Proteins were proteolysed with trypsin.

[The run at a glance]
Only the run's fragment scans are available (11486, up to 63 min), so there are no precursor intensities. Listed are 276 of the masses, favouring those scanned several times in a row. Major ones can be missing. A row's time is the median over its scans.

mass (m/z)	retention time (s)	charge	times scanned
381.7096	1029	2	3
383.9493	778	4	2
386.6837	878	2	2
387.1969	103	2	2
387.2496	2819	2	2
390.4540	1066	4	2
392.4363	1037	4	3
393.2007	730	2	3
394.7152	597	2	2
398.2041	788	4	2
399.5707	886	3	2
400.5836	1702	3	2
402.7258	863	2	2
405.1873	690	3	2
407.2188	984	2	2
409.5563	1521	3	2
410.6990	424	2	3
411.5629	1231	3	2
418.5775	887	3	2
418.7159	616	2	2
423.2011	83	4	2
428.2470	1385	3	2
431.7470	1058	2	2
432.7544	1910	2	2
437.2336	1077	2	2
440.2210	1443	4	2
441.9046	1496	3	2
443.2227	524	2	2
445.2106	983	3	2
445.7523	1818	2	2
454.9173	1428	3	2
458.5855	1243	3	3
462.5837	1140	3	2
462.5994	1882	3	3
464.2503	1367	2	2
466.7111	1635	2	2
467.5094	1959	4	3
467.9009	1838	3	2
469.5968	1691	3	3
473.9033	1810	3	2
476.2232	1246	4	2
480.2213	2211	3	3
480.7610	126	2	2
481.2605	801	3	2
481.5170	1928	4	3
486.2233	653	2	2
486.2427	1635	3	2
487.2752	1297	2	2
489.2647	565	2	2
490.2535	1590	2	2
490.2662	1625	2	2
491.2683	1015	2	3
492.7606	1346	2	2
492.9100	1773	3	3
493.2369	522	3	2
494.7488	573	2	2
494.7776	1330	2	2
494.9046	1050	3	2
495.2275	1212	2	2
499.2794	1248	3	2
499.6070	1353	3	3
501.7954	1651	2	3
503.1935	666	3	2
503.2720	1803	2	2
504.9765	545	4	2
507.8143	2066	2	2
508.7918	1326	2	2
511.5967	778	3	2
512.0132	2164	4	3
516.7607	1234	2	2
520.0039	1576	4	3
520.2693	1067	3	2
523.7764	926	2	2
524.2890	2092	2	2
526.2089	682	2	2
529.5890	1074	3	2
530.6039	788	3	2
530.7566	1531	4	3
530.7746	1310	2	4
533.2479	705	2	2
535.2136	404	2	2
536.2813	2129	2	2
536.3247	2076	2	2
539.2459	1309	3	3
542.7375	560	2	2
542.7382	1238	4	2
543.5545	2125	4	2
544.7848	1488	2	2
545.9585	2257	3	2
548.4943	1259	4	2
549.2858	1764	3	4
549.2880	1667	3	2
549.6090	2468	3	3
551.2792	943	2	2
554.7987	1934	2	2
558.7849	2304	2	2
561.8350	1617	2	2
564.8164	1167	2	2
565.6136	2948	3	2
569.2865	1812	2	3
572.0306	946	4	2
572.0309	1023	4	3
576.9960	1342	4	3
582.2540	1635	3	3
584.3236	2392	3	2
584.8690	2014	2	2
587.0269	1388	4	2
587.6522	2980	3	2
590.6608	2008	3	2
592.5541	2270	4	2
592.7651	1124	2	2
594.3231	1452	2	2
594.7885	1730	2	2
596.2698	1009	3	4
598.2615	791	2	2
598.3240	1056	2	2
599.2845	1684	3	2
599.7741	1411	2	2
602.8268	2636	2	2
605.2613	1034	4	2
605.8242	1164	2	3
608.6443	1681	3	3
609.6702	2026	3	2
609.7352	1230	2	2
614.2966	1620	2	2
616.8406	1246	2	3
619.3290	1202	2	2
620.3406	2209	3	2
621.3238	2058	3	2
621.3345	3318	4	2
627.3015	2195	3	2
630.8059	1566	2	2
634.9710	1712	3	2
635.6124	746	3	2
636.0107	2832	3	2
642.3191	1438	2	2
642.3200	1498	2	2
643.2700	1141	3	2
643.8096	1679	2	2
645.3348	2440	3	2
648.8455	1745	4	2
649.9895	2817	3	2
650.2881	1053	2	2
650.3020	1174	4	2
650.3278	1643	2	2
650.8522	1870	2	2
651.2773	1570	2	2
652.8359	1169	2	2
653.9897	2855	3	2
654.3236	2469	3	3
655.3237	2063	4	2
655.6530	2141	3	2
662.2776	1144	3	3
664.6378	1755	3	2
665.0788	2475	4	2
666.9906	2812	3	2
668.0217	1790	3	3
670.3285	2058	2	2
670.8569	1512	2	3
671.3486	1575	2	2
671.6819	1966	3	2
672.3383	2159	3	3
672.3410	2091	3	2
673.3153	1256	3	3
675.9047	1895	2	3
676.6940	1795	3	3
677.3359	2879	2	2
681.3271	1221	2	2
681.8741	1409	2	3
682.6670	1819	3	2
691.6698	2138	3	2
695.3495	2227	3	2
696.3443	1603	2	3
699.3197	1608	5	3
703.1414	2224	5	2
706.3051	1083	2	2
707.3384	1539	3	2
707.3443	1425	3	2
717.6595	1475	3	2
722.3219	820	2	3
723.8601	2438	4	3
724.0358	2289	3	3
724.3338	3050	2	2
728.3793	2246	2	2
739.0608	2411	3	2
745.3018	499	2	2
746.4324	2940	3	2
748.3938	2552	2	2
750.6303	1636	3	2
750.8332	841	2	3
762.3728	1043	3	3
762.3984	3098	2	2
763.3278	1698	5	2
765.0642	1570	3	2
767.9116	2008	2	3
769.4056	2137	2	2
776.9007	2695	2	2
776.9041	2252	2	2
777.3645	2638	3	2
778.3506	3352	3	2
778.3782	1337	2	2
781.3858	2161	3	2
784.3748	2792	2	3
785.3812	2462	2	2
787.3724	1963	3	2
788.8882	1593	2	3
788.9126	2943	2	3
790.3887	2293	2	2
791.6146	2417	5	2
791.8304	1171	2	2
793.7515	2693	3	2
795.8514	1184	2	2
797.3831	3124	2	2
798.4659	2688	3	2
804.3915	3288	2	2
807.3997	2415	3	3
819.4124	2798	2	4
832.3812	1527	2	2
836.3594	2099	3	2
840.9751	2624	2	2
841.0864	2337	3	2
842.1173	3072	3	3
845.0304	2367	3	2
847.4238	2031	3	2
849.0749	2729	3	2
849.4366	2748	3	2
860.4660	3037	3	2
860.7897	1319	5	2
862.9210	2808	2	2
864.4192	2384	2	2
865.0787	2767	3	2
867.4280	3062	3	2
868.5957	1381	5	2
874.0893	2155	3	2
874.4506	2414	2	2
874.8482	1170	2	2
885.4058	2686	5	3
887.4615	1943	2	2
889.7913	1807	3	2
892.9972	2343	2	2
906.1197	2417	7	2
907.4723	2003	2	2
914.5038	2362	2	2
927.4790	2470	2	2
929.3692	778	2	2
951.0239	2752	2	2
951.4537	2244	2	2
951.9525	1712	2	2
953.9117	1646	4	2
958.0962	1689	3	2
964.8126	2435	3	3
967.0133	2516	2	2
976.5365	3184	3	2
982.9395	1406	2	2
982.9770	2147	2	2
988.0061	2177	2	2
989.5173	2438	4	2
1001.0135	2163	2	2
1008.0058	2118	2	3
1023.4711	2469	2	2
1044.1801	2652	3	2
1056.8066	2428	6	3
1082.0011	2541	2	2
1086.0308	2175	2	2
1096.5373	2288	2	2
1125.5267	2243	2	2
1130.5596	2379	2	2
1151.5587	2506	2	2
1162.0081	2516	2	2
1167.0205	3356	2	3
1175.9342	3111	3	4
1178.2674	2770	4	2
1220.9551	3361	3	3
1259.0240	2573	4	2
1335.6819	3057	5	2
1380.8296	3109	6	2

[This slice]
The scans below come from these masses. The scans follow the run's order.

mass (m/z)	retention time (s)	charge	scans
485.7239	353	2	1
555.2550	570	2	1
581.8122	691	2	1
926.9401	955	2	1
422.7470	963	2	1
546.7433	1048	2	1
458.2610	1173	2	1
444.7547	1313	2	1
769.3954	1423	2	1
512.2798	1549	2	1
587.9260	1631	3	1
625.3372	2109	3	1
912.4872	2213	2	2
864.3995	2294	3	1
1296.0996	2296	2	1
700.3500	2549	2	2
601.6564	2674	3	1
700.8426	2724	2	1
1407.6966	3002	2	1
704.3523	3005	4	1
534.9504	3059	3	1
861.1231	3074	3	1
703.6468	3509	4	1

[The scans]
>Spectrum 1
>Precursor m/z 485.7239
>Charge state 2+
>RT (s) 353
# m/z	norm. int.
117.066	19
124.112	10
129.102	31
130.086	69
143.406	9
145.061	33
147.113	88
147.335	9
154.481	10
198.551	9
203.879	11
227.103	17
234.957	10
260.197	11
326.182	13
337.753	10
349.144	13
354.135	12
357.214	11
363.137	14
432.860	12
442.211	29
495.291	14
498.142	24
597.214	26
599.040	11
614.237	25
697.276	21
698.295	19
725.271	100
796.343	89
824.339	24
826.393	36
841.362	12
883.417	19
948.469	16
Annotation: 117.066 [a(2)], 129.102 [y(1)-H2O], 130.086 [y(1)-NH3], 145.061 [b(2)], 147.113 [y(1)], 357.214 [y(3)-NH3], 442.211 [y(8)(2+)], 498.142 [b(5)], 597.214 [b(6)], 697.276 [a(7)], 725.271 [b(7)], 796.343 [a(8)], 824.339 [b(8)], 826.393 [y(7)], 883.417 [y(8)]
Sequences that fit:
1. SGSDEVQVK with a sodium ion in place of a proton (+21.982 Da) (unlocalised) 0.90

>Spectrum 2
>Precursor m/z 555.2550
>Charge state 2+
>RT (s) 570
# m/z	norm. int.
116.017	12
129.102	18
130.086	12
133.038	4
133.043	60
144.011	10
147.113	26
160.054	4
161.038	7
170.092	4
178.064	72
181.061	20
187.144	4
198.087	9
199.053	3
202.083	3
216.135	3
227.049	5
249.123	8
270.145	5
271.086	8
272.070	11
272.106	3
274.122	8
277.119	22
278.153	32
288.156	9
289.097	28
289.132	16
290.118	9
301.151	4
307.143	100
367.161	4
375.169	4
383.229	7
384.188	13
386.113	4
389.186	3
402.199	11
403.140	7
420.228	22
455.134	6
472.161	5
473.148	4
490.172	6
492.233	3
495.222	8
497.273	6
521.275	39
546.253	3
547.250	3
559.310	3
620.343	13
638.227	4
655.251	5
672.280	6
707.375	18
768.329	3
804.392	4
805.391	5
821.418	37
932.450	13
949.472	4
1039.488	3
Annotation: 129.102 [y(1)-H2O], 130.086 [y(1)-NH3], 133.043 [a(1)], 147.113 [y(1)], 202.083 [int NS], 270.145 [int SVT-H2O], 271.086 [b(2)-H2O], 272.070 [b(2)-NH3], 274.122 [int IC[Carbamidomethyl]], 288.156 [int SVT], 289.097 [b(2)], 289.132 [y(2)-H2O], 290.118 [y(2)-NH3], 301.151 [int NSV], 307.143 [y(2)], 375.169 [int TIC[Carbamidomethyl]], 386.113 [b(3)-NH3], 402.199 [int NSVT], 403.140 [b(3)], 420.228 [y(3)], 472.161 [b(4)-H2O], 473.148 [b(4)-NH3], 490.172 [b(4)], 521.275 [y(4)], 546.253 [parent-H2O(2+)], 620.343 [y(5)], 672.280 [b(6)-H2O], 707.375 [y(6)], 804.392 [y(7)-NH3], 821.418 [y(7)], 932.450 [y(8)-NH3], 949.472 [y(8)]
Sequences that fit:
1. C[Carbamidomethyl]QNSVTIC[Carbamidomethyl]K 0.99

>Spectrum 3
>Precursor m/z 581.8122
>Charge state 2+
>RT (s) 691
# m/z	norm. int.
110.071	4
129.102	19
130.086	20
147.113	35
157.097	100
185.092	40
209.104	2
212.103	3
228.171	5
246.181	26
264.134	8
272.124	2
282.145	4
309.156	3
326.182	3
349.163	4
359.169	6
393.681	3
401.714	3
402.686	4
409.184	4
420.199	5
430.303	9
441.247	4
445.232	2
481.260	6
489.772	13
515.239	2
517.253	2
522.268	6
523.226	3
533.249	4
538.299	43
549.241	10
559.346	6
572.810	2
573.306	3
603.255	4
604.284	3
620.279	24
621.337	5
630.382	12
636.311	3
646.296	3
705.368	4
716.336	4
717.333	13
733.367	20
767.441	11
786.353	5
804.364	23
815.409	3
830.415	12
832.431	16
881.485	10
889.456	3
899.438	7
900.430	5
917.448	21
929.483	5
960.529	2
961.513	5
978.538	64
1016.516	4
Annotation: 110.071 [imm H], 129.102 [y(1)-H2O], 130.086 [y(1)-NH3], 147.113 [y(1)], 157.097 [a(2)], 185.092 [b(2)], 209.104 [int HA], 212.103 [int PN], 228.171 [y(2)-H2O], 246.181 [y(2)], 264.134 [b(3)-H2O], 272.124 [int AEA], 282.145 [b(3)], 309.156 [int PPN], 349.163 [int PNH], 393.681 [b(8)-H2O(2+)], 402.686 [b(8)(2+)], 409.184 [int HAEA], 420.199 [int PNHA], 430.303 [y(4)], 441.247 [y(8)(2+)], 481.260 [y(9)-NH3(2+)], 489.772 [y(9)(2+)], 515.239 [b(5)-H2O], 517.253 [int PPNHA], 533.249 [b(5)], 538.299 [y(10)(2+)], 549.241 [int PNHAE], 559.346 [y(5)], 572.810 [parent-H2O(2+)], 573.306 [parent-NH3(2+)], 604.284 [b(6)], 620.279 [int PNHAEA], 630.382 [y(6)], 646.296 [int PPNHAE], 767.441 [y(7)], 786.353 [b(8)-H2O], 804.364 [b(8)], 881.485 [y(8)], 889.456 [a(9)], 899.438 [b(9)-H2O], 900.430 [b(9)-NH3], 917.448 [b(9)], 960.529 [y(9)-H2O], 961.513 [y(9)-NH3], 978.538 [y(9)], 1016.516 [b(10)]
Sequences that fit:
1. SPPNHAEAIVK 0.99

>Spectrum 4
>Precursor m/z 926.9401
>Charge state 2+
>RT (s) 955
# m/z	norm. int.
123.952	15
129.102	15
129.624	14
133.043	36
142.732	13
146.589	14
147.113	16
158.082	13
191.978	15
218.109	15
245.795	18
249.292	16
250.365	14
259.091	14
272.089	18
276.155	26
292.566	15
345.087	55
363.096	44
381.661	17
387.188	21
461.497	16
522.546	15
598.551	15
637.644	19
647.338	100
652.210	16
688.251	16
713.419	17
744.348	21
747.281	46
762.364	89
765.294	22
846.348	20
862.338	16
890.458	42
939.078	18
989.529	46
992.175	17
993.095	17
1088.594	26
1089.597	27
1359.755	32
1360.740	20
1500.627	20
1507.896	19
Annotation: 129.102 [y(1)-H2O], 133.043 [imm C(cam)], 147.113 [y(1)], 259.091 [int EE], 276.155 [y(2)], 345.087 [b(3)-H2O], 363.096 [b(3)], 387.188 [y(3)-H2O], 647.338 [y(6)], 652.210 [b(6)], 744.348 [y(7)-H2O], 747.281 [b(7)-H2O], 762.364 [y(7)], 765.294 [b(7)], 846.348 [b(8)-H2O], 890.458 [y(8)], 989.529 [y(9)], 1088.594 [y(10)], 1089.597 [y(10) M+1], 1359.755 [y(13)]
Sequences that fit:
1. DSC[Carbamidomethyl]MGTLVVKN[Deamidated]GGKEEK 0.99

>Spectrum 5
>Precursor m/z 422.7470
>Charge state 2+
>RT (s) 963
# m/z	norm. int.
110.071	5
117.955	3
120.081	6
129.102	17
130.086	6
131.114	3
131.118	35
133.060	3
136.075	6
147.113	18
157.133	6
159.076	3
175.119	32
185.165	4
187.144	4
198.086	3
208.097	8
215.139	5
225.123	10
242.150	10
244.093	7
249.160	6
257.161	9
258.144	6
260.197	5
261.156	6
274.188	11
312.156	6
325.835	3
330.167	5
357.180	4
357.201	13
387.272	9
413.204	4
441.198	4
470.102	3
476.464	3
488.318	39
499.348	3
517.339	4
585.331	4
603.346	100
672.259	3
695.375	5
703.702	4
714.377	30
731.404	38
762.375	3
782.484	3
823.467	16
Annotation: 175.119 [y(1)], 187.144 [int TL-CO], 215.139 [int TL], 225.123 [b(2)-NH3], 242.150 [b(2)], 244.093 [int QD], 257.161 [y(2)-NH3], 274.188 [y(2)], 312.156 [int DTL-H2O], 330.167 [int DTL], 357.180 [b(3)], 357.201 [y(6)-H2O(2+)], 387.272 [y(3)], 441.198 [b(4)-NH3], 488.318 [y(4)], 585.331 [y(5)-H2O], 603.346 [y(5)], 714.377 [y(6)-NH3], 731.404 [y(6)]
Sequences that fit:
1. LQDTLVR 0.99

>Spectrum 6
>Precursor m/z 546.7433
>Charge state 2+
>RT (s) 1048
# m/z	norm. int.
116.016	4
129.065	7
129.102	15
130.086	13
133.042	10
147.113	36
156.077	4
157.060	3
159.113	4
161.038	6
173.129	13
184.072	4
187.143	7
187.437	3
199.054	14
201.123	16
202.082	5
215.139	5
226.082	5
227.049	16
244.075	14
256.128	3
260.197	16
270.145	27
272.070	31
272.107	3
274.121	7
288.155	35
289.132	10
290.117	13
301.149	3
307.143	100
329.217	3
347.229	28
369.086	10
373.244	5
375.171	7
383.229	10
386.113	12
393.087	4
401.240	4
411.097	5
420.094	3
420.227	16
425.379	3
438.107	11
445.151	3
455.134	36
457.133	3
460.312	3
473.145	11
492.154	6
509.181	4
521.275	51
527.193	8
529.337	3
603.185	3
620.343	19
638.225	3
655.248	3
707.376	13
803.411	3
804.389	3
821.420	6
Compared with scan 2, this peptide measures about 17.02 Da lighter. The peaks in common include that scan's y(1), y(2), y(3), y(4), y(5), y(6) and y(7). Moved by the same mass: that scan's b(2) to 272.070, b(3) to 386.113, b(4) to 473.145.
Annotation: 129.102 [y(1)-H2O], 130.086 [y(1)-NH3], 133.042 [a(1)], 147.113 [y(1)], 173.129 [int VT-CO], 184.072 [int NS-H2O], 187.143 [int TI-CO], 201.123 [int VT], 202.082 [int NS], 215.139 [int TI], 226.082 [int Q[Ammonia-loss]N], 244.075 [a(2)], 270.145 [int SVT-H2O], 272.070 [b(2)], 274.121 [int IC[Carbamidomethyl]], 288.155 [int SVT], 289.132 [y(2)-H2O], 290.117 [y(2)-NH3], 301.149 [int NSV], 307.143 [y(2)], 369.086 [b(3)-NH3], 375.171 [int TIC[Carbamidomethyl]], 386.113 [b(3)], 401.240 [int SVTI], 420.227 [y(3)], 445.151 [a(4)], 455.134 [b(4)-H2O], 473.145 [b(4)], 521.275 [y(4)], 620.343 [y(5)], 655.248 [b(6)-H2O], 707.376 [y(6)], 803.411 [y(7)-H2O], 804.389 [y(7)-NH3], 821.420 [y(7)]
Sequences that fit:
1. C[Carbamidomethyl]Q[Ammonia-loss]NSVTIC[Carbamidomethyl]K 0.75
2. none of these 0.25

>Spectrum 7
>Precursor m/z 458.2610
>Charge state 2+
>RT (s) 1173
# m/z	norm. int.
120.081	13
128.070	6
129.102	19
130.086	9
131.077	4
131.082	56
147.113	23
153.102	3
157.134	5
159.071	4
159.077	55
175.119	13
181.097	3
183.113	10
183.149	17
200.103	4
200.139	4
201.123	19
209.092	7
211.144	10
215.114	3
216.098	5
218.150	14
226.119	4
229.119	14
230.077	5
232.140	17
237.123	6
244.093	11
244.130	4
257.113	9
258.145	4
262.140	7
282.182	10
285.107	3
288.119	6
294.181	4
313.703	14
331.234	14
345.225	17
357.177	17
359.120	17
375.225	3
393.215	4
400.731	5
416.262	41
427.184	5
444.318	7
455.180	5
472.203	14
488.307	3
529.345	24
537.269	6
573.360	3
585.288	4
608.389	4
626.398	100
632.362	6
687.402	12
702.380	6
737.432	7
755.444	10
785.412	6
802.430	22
Annotation: 129.102 [y(1)-H2O], 130.086 [y(1)-NH3], 147.113 [y(1)], 200.139 [y(2)-H2O], 201.123 [a(2)], 218.150 [y(2)], 229.119 [b(2)], 331.234 [y(3)], 357.177 [int NEL], 359.120 [int N[Deamidated]NE], 444.318 [y(4)], 455.180 [b(4)-NH3], 472.203 [b(4)], 573.360 [y(5)], 585.288 [b(5)], 687.402 [y(6)], 802.430 [y(7)]
Sequences that fit:
1. LN[Deamidated]NELLAK 0.99

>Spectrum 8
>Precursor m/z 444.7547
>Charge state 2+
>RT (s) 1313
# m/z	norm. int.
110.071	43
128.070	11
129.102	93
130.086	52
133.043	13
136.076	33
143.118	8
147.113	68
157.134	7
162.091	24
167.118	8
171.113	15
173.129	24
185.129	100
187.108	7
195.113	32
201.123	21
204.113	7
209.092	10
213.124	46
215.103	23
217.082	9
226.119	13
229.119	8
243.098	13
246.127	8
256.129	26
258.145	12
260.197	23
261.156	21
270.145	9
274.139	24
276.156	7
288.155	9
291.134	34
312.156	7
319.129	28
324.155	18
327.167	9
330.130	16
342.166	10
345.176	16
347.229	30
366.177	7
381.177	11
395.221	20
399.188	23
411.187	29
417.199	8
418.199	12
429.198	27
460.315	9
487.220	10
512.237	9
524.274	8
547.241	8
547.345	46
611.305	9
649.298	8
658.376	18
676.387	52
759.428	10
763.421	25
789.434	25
Annotation: 129.102 [y(1)-H2O], 130.086 [y(1)-NH3], 147.113 [y(1)], 173.129 [int SL-CO], 185.129 [a(2)], 195.113 [b(2)-H2O], 201.123 [int SL], 213.124 [b(2)], 217.082 [int SE], 260.197 [y(2)], 270.145 [int SLS-H2O], 288.155 [int SLS], 324.155 [b(3)-H2O], 342.166 [b(3)], 347.229 [y(3)], 411.187 [b(4)-H2O], 417.199 [int SESL], 429.198 [b(4)], 460.315 [y(4)], 524.274 [b(5)-H2O], 547.345 [y(5)], 611.305 [b(6)-H2O], 658.376 [y(6)-H2O], 676.387 [y(6)], 763.421 [y(7)]
Sequences that fit:
1. [Delta:H(2)C(2)]-VSESLSLK 0.80
2. none of these 0.20

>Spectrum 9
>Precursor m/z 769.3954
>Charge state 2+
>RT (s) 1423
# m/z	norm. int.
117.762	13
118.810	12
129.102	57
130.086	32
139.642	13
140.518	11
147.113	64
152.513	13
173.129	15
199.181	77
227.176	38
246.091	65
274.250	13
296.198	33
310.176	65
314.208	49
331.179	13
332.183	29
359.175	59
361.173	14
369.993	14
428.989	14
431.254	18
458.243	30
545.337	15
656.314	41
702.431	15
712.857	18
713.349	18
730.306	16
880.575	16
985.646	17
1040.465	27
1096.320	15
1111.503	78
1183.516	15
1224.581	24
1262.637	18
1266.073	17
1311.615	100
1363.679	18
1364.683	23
Annotation: 129.102 [y(1)-H2O], 130.086 [y(1)-NH3], 147.113 [y(1)], 199.181 [a(2)], 227.176 [b(2)], 296.198 [b(3)-H2O], 314.208 [b(3)], 656.314 [y(13)(2+)], 712.857 [y(14)(2+)], 1040.465 [y(10)], 1111.503 [y(11)], 1224.581 [y(12)], 1262.637 [b(13)], 1311.615 [y(13)]
Sequences that fit:
1. ILSLAQDQVGGSAEK, carrying a sodium ion in place of a proton (+21.982 Da) at an undetermined site 0.90

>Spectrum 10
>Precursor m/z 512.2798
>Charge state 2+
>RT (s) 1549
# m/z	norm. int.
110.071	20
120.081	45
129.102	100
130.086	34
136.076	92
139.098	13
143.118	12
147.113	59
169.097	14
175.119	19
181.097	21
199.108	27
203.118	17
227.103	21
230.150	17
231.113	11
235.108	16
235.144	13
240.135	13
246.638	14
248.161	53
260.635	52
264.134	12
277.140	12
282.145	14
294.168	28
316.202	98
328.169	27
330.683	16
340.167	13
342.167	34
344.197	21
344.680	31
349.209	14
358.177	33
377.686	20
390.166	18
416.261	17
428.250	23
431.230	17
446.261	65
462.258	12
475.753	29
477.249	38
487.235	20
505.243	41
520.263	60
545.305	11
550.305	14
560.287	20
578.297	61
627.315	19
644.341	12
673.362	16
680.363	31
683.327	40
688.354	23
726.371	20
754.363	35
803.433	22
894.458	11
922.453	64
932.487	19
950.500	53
Annotation: 120.081 [imm F], 129.102 [y(1)-H2O], 130.086 [y(1)-NH3], 147.113 [y(1)], 316.202 [a(3)], 344.197 [b(3)], 428.250 [y(4)-H2O], 431.230 [b(4)], 446.261 [y(4)], 550.305 [a(5)], 560.287 [b(5)-H2O], 578.297 [b(5)], 680.363 [y(6)]
Sequences that fit:
1. MLVSFVAEK 0.85
2. none of these 0.15

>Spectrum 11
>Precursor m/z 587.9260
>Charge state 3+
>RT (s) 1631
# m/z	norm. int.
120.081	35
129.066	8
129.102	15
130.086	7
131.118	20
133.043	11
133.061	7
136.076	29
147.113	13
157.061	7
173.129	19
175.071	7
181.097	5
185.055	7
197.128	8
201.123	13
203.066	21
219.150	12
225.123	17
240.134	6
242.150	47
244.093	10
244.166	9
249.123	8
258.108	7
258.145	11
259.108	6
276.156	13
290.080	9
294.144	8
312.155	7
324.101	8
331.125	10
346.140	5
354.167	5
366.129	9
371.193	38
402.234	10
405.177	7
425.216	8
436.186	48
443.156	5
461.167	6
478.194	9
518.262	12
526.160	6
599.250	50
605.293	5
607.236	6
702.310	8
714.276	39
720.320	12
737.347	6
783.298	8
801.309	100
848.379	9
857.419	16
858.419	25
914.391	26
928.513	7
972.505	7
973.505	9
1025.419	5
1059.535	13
Annotation: 120.081 [imm F], 129.102 [y(1)-H2O], 130.086 [y(1)-NH3], 133.043 [imm C(cam)], 136.076 [imm Y], 147.113 [y(1)], 173.129 [int LS-CO], 175.071 [int SD-CO], 185.055 [int SD-H2O], 201.123 [int LS], 203.066 [int SD], 225.123 [b(2)-NH3], 242.150 [b(2)], 244.093 [int DQ], 258.108 [int QE], 258.145 [y(2)-H2O], 276.156 [y(2)], 290.080 [int C[Carbamidomethyl]E], 324.101 [int YC[Carbamidomethyl]], 331.125 [int SDQ], 354.167 [b(3)-NH3], 366.129 [int SDY], 371.193 [b(3)], 405.177 [int QEF], 436.186 [y(3)], 478.194 [int FSDQ], 518.262 [b(4)], 526.160 [int SDYC[Carbamidomethyl]], 599.250 [y(4)], 605.293 [b(5)], 702.310 [b(6)-H2O], 714.276 [y(5)], 720.320 [b(6)], 783.298 [y(6)-H2O], 801.309 [y(6)], 848.379 [b(7)], 914.391 [y(7)], 1025.419 [y(8)-NH3]
Sequences that fit:
1. LQEFSDQLSDYC[Carbamidomethyl]EK 0.99

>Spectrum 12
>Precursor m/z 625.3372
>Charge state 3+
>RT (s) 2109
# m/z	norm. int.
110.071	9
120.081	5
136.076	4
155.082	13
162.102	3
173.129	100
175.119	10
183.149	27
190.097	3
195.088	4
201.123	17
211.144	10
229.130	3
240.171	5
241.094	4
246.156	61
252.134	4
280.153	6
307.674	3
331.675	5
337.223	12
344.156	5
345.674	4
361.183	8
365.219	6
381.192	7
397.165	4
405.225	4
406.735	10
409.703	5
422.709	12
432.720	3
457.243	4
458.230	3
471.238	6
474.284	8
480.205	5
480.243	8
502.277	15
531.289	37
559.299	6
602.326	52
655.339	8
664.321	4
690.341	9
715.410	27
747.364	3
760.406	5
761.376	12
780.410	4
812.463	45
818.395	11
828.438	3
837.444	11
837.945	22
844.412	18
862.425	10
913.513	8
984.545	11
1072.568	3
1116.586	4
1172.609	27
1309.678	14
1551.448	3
Annotation: 110.071 [imm H], 155.082 [int PG], 173.129 [a(2)], 175.119 [y(1)], 183.149 [int LP-CO], 195.088 [int HG], 201.123 [b(2)], 211.144 [int LP], 229.130 [y(2)-NH3], 246.156 [y(2)], 252.134 [int PGP], 344.156 [y(3)-NH3], 361.183 [y(3)], 365.219 [int LPGP], 397.165 [int HGMA], 405.225 [int GPIH], 406.735 [y(8)(2+)], 457.243 [y(4)-NH3], 502.277 [int PGPIH], 531.289 [y(5)], 559.299 [int PGPIHG], 602.326 [y(6)], 655.339 [y(13)(2+)], 715.410 [y(7)], 760.406 [y(15)(2+)], 780.410 [y(16)-NH3(2+)], 812.463 [y(8)], 828.438 [y(17)-H2O(2+)], 837.444 [y(17)(2+)], 837.945 [y(17)(2+) M+1], 913.513 [y(9)], 984.545 [y(10)], 1172.609 [y(12)], 1309.678 [y(13)]
Sequences that fit:
1. SLPGPIHGMATPLAGIDAR 0.99

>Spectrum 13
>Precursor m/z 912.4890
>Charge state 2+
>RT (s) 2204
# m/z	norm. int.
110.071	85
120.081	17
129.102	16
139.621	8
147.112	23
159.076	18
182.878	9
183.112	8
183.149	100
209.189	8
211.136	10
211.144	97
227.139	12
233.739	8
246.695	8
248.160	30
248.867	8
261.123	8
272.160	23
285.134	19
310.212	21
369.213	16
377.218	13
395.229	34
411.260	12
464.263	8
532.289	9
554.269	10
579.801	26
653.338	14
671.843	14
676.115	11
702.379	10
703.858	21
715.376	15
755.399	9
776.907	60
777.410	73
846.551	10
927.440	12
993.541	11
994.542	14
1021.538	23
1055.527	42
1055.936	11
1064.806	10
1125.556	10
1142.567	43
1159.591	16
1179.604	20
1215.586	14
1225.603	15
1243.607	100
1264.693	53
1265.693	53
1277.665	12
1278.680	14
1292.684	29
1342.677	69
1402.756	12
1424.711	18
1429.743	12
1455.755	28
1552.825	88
Annotation: no ion series assigned
Sequences that fit: unassigned

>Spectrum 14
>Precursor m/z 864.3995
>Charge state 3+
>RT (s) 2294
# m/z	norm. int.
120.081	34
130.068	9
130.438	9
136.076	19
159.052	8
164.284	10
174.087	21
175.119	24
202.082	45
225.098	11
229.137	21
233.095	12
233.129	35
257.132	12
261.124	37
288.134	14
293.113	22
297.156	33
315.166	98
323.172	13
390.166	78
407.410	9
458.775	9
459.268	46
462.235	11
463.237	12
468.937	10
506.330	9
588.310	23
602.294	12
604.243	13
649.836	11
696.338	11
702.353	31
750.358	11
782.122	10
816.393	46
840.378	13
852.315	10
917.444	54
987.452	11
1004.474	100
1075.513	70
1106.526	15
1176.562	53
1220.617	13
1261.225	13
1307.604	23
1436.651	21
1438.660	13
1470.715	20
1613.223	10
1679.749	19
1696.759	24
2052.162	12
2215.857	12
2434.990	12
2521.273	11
Annotation: 120.081 [imm F], 136.076 [imm Y], 174.087 [a(2)], 175.119 [y(1)], 202.082 [b(2)], 233.095 [int MT], 233.129 [int PY-CO], 261.124 [int PY], 293.113 [int YE], 297.156 [b(3)-H2O], 315.166 [b(3)], 390.166 [int PYE], 459.268 [y(4)], 462.235 [b(4)], 588.310 [y(5)], 696.338 [b(6)], 702.353 [y(6)], 816.393 [y(7)], 840.378 [y(15)-NH3(2+)], 917.444 [y(8)], 987.452 [y(9)-NH3], 1004.474 [y(9)], 1075.513 [y(10)], 1176.562 [y(11)], 1307.604 [y(12)], 1436.651 [y(13)], 1696.759 [y(15)]
Sequences that fit:
1. NSLFFSAQPYEMTASTNNEGNLR 0.99

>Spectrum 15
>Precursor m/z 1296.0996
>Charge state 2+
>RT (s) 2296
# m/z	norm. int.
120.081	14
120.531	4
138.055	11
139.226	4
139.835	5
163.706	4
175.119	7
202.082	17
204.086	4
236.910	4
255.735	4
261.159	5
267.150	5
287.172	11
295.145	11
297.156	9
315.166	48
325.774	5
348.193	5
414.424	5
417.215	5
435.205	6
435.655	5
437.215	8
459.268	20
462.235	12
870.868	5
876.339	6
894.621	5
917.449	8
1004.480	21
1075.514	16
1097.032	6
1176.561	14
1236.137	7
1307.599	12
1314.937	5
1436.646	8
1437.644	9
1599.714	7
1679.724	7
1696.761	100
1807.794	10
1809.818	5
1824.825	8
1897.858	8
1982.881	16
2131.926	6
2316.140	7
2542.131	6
Same neutral mass as scan 14, at another charge and at about the same time. Recurring here: that scan's y(4), y(8), y(9), y(10), y(11), y(12), y(13) and y(15).
Annotation: 120.081 [imm F], 175.119 [y(1)], 202.082 [b(2)], 261.159 [int LF], 267.150 [int FF-CO], 287.172 [a(3)], 295.145 [int FF], 297.156 [b(3)-H2O], 315.166 [b(3)], 348.193 [int SLF], 459.268 [y(4)], 462.235 [b(4)], 917.449 [y(8)], 1004.480 [y(9)], 1075.514 [y(10)], 1176.561 [y(11)], 1307.599 [y(12)], 1436.646 [y(13)], 1437.644 [y(13) M+1], 1599.714 [y(14)], 1679.724 [y(15)-NH3], 1696.761 [y(15)], 1807.794 [y(16)-NH3], 1824.825 [y(16)], 1982.881 [y(18)]
Sequences that fit:
1. NSLFFSAQPYEMTASTNNEGNLR 0.99

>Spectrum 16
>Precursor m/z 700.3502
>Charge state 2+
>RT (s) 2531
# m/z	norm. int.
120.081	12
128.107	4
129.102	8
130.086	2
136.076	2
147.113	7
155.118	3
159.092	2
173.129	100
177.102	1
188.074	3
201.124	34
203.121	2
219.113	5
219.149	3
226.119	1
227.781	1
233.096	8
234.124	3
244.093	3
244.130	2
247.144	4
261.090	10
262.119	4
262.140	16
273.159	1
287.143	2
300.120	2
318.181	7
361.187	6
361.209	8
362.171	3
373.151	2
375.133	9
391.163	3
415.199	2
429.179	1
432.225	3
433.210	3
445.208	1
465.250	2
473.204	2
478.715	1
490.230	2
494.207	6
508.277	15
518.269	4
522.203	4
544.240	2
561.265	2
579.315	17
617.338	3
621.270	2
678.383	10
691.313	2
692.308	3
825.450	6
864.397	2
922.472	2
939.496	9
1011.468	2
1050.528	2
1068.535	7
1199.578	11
Annotation: 120.081 [imm F], 129.102 [y(1)-H2O], 130.086 [y(1)-NH3], 147.113 [y(1)], 173.129 [a(2)], 201.124 [b(2)], 219.113 [int AF], 219.149 [int FV-CO], 233.096 [int ME-CO], 234.124 [int NF-CO], 244.093 [int EN], 244.130 [y(2)-H2O], 247.144 [int FV], 261.090 [int ME], 262.119 [int NF], 262.140 [y(2)], 318.181 [int FVA], 361.187 [int NFV], 361.209 [y(3)], 362.171 [int FVD], 373.151 [int ENF-H2O], 375.133 [int MEN], 391.163 [int ENF], 432.225 [int NFVA], 433.210 [int AFVD], 465.250 [int FVAF], 490.230 [int ENFV], 508.277 [y(4)], 522.203 [int MENF], 579.315 [y(5)], 678.383 [y(6)], 825.450 [y(7)], 922.472 [y(8)-NH3], 939.496 [y(8)], 1050.528 [y(9)-H2O], 1068.535 [y(9)], 1199.578 [y(10)]
Sequences that fit:
1. TVMENFVAFVDK 0.99

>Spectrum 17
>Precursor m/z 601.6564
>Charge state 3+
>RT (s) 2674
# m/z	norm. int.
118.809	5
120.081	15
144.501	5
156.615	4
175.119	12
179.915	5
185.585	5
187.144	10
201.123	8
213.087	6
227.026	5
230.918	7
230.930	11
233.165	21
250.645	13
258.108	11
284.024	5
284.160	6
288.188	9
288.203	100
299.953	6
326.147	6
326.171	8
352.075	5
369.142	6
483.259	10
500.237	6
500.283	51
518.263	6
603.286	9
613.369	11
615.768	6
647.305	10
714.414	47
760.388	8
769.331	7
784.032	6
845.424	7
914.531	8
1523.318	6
Annotation: 120.081 [imm F], 175.119 [y(1)], 201.123 [int TV], 213.087 [int PD], 233.165 [a(2)], 250.645 [y(4)(2+)], 258.108 [int EQ], 288.203 [y(2)], 326.171 [int IPD], 483.259 [y(4)-NH3], 500.237 [int LEQE], 500.283 [y(4)], 518.263 [b(4)], 613.369 [y(5)], 647.305 [b(5)], 714.414 [y(6)], 760.388 [b(6)], 914.531 [y(8)]
Sequences that fit:
1. FLEQELETVTIPDLR 0.99

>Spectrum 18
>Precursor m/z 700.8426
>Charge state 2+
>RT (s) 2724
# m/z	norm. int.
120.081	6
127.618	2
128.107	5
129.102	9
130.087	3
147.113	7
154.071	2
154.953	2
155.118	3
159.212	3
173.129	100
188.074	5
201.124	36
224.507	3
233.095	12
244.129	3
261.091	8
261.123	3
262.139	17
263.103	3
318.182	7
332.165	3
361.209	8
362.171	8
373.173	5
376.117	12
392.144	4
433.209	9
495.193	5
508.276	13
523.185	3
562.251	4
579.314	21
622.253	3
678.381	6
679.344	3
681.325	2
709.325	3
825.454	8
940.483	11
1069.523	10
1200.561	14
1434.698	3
Relative to scan 16, this peptide measures about 0.98 Da heavier. Recurring here: that scan's b(2), y(1), y(2), y(3), y(4), y(5), y(6) and y(7). Moved by the same mass: scan 16's y(8) to 940.483, y(9) to 1069.523, y(10) to 1200.561.
Annotation: 120.081 [imm F], 129.102 [y(1)-H2O], 130.087 [y(1)-NH3], 147.113 [y(1)], 173.129 [a(2)], 201.124 [b(2)], 233.095 [int ME-CO], 244.129 [y(2)-H2O], 261.091 [int ME], 262.139 [y(2)], 263.103 [int N[Deamidated]F], 318.182 [int FVA], 332.165 [b(3)], 361.209 [y(3)], 362.171 [int N[Deamidated]FV], 376.117 [int MEN[Deamidated]], 392.144 [int EN[Deamidated]F], 433.209 [int N[Deamidated]FVA], 508.276 [y(4)], 523.185 [int MEN[Deamidated]F], 579.314 [y(5)], 678.381 [y(6)], 825.454 [y(7)], 940.483 [y(8)], 1069.523 [y(9)], 1200.561 [y(10)]
Sequences that fit:
1. TVMEN[Deamidated]FVAFVDK 0.99

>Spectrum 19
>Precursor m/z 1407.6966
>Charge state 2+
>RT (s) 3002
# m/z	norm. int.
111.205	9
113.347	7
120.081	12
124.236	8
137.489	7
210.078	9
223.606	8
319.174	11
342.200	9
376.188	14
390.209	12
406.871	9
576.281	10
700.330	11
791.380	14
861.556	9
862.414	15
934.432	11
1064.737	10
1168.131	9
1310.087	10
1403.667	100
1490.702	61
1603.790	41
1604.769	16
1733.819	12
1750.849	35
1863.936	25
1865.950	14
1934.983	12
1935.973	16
Annotation: 120.081 [imm F], 319.174 [y(3)], 376.188 [b(3)], 390.209 [y(4)], 700.330 [b(6)-NH3], 791.380 [y(7)], 862.414 [y(8)], 934.432 [b(8)-NH3], 1403.667 [y(13)], 1490.702 [y(14)], 1603.790 [y(15)], 1733.819 [y(16)-NH3], 1750.849 [y(16)], 1863.936 [y(17)], 1934.983 [y(18)], 1935.973 [b(17)-NH3]
Sequences that fit:
1. IDFLNNYALFLSPSTQQASWQASGR 0.90

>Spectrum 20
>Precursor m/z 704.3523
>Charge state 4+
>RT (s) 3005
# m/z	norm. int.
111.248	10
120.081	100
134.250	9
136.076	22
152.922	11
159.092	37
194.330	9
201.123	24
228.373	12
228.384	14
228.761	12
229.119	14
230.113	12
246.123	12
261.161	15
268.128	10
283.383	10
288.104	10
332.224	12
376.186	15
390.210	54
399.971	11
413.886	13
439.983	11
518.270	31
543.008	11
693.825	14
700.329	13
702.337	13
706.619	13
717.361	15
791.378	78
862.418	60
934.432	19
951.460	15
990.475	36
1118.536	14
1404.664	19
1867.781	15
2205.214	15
The same neutral mass as scan 19, in a different charge state and at about the same time. Recurring here: scan 19's b(3), y(4), y(7) and y(8).
Annotation: 120.081 [imm F], 136.076 [imm Y], 159.092 [imm W], 201.123 [a(2)], 229.119 [b(2)], 230.113 [int TQ], 261.161 [int FL], 376.186 [b(3)], 390.210 [y(4)], 518.270 [y(5)], 693.825 [y(13)-NH3(2+)], 700.329 [b(6)-NH3], 702.337 [y(13)(2+)], 717.361 [b(6)], 791.378 [y(7)], 862.418 [y(8)], 934.432 [b(8)-NH3], 951.460 [b(8)], 990.475 [y(9)], 1118.536 [y(10)]
Sequences that fit:
1. IDFLNNYALFLSPSTQQASWQASGR 0.90

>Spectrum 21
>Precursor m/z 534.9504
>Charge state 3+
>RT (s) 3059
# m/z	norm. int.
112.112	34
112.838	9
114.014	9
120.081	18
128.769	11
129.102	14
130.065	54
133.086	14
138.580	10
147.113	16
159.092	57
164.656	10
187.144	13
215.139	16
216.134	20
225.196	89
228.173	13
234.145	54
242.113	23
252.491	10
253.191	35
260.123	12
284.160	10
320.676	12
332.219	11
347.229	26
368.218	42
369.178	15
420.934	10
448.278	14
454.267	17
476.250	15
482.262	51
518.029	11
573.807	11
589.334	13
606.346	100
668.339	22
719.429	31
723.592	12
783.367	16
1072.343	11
Annotation: 112.112 [a(1)], 129.102 [y(1)-H2O], 147.113 [y(1)], 159.092 [imm W], 187.144 [int TL-CO], 215.139 [int TL], 216.134 [y(2)-H2O], 225.196 [a(2)], 234.145 [y(2)], 242.113 [int AST-H2O], 253.191 [b(2)], 260.123 [int AST], 347.229 [y(3)], 368.218 [b(3)], 448.278 [y(4)], 454.267 [a(4)], 482.262 [b(4)], 606.346 [y(6)], 668.339 [b(5)], 719.429 [y(7)], 783.367 [b(6)]
Sequences that fit:
1. [Delta:H(2)C(2)]-LLDNWDTLASTLSK 0.90

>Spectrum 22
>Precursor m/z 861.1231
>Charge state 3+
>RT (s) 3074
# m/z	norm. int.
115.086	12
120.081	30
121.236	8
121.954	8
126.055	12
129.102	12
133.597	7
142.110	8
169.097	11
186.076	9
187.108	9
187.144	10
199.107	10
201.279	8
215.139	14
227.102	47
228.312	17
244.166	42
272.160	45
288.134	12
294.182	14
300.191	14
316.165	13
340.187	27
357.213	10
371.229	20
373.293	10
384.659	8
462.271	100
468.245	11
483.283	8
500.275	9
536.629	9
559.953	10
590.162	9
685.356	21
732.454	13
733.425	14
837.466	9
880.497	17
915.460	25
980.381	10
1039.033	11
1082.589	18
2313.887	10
Annotation: 120.081 [imm F], 129.102 [y(1)-H2O], 169.097 [int PA], 187.144 [int TI-CO], 199.107 [int PE-CO], 215.139 [int TI], 227.102 [int PE], 244.166 [a(2)], 272.160 [b(2)], 294.182 [y(2)], 316.165 [int PAF], 340.187 [int PEI], 371.229 [b(3)], 462.271 [y(4)], 468.245 [int PEIQ], 500.275 [b(4)], 685.356 [b(6)], 733.425 [y(7)], 880.497 [y(8)], 915.460 [b(8)-H2O], 1082.589 [y(10)]
Sequences that fit:
1. [Carbamidomethyl]-TLVEQGFTVPEIQTTFGTIPAFK 0.35
2. none of these 0.65

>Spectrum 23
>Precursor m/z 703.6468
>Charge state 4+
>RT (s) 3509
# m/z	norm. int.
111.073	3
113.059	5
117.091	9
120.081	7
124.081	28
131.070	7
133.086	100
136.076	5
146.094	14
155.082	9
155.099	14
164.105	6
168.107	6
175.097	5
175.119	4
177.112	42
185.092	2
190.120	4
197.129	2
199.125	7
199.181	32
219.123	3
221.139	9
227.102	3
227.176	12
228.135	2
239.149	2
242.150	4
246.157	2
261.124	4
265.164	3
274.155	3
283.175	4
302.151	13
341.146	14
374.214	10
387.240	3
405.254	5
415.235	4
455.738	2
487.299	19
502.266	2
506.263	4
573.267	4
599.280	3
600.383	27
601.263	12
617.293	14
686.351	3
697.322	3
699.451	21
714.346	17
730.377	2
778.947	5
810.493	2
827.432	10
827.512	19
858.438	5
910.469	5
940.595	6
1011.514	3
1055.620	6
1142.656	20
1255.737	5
Annotation: 120.081 [imm F], 136.076 [imm Y], 175.119 [y(1)], 199.181 [a(2)], 227.176 [b(2)], 246.157 [y(2)], 302.151 [int PGF], 341.146 [int PEN], 374.214 [y(3)], 415.235 [int PGFL], 487.299 [y(4)], 502.266 [int PGFLS], 600.383 [y(5)], 601.263 [int PENPY], 617.293 [int PGFLSD], 699.451 [y(6)], 714.346 [int PENPYI], 778.947 [y(14)(2+)], 827.432 [b(7)], 827.512 [y(7)], 940.595 [y(8)], 1055.620 [y(9)], 1142.656 [y(10)], 1255.737 [y(11)]
Sequences that fit:
1. IIPENPYILTTPGFLSDIQVIIQAR 0.99

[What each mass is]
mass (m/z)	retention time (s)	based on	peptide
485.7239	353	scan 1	SGSDEVQVK plus a sodium ion in place of a proton (+21.982 Da), site not determined
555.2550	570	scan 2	C[Carbamidomethyl]QNSVTIC[Carbamidomethyl]K
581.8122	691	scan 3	SPPNHAEAIVK
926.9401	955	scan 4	DSC[Carbamidomethyl]MGTLVVKN[Deamidated]GGKEEK
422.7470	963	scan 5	LQDTLVR
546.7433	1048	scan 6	C[Carbamidomethyl]Q[Ammonia-loss]NSVTIC[Carbamidomethyl]K (uncertain)
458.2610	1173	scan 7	LN[Deamidated]NELLAK
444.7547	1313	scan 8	[Delta:H(2)C(2)]-VSESLSLK (uncertain)
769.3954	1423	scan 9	ILSLAQDQVGGSAEK plus a sodium ion in place of a proton (+21.982 Da), site not determined
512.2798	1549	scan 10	MLVSFVAEK
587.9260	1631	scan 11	LQEFSDQLSDYC[Carbamidomethyl]EK
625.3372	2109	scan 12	SLPGPIHGMATPLAGIDAR
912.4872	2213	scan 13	unlabelled
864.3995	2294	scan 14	NSLFFSAQPYEMTASTNNEGNLR
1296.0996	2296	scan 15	NSLFFSAQPYEMTASTNNEGNLR
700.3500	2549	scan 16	TVMENFVAFVDK
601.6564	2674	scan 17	FLEQELETVTIPDLR
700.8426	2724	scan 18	TVMEN[Deamidated]FVAFVDK
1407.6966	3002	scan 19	IDFLNNYALFLSPSTQQASWQASGR
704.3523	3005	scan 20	IDFLNNYALFLSPSTQQASWQASGR
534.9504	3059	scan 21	[Delta:H(2)C(2)]-LLDNWDTLASTLSK
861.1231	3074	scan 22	[Carbamidomethyl]-TLVEQGFTVPEIQTTFGTIPAFK (only a guess)
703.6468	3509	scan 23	IIPENPYILTTPGFLSDIQVIIQAR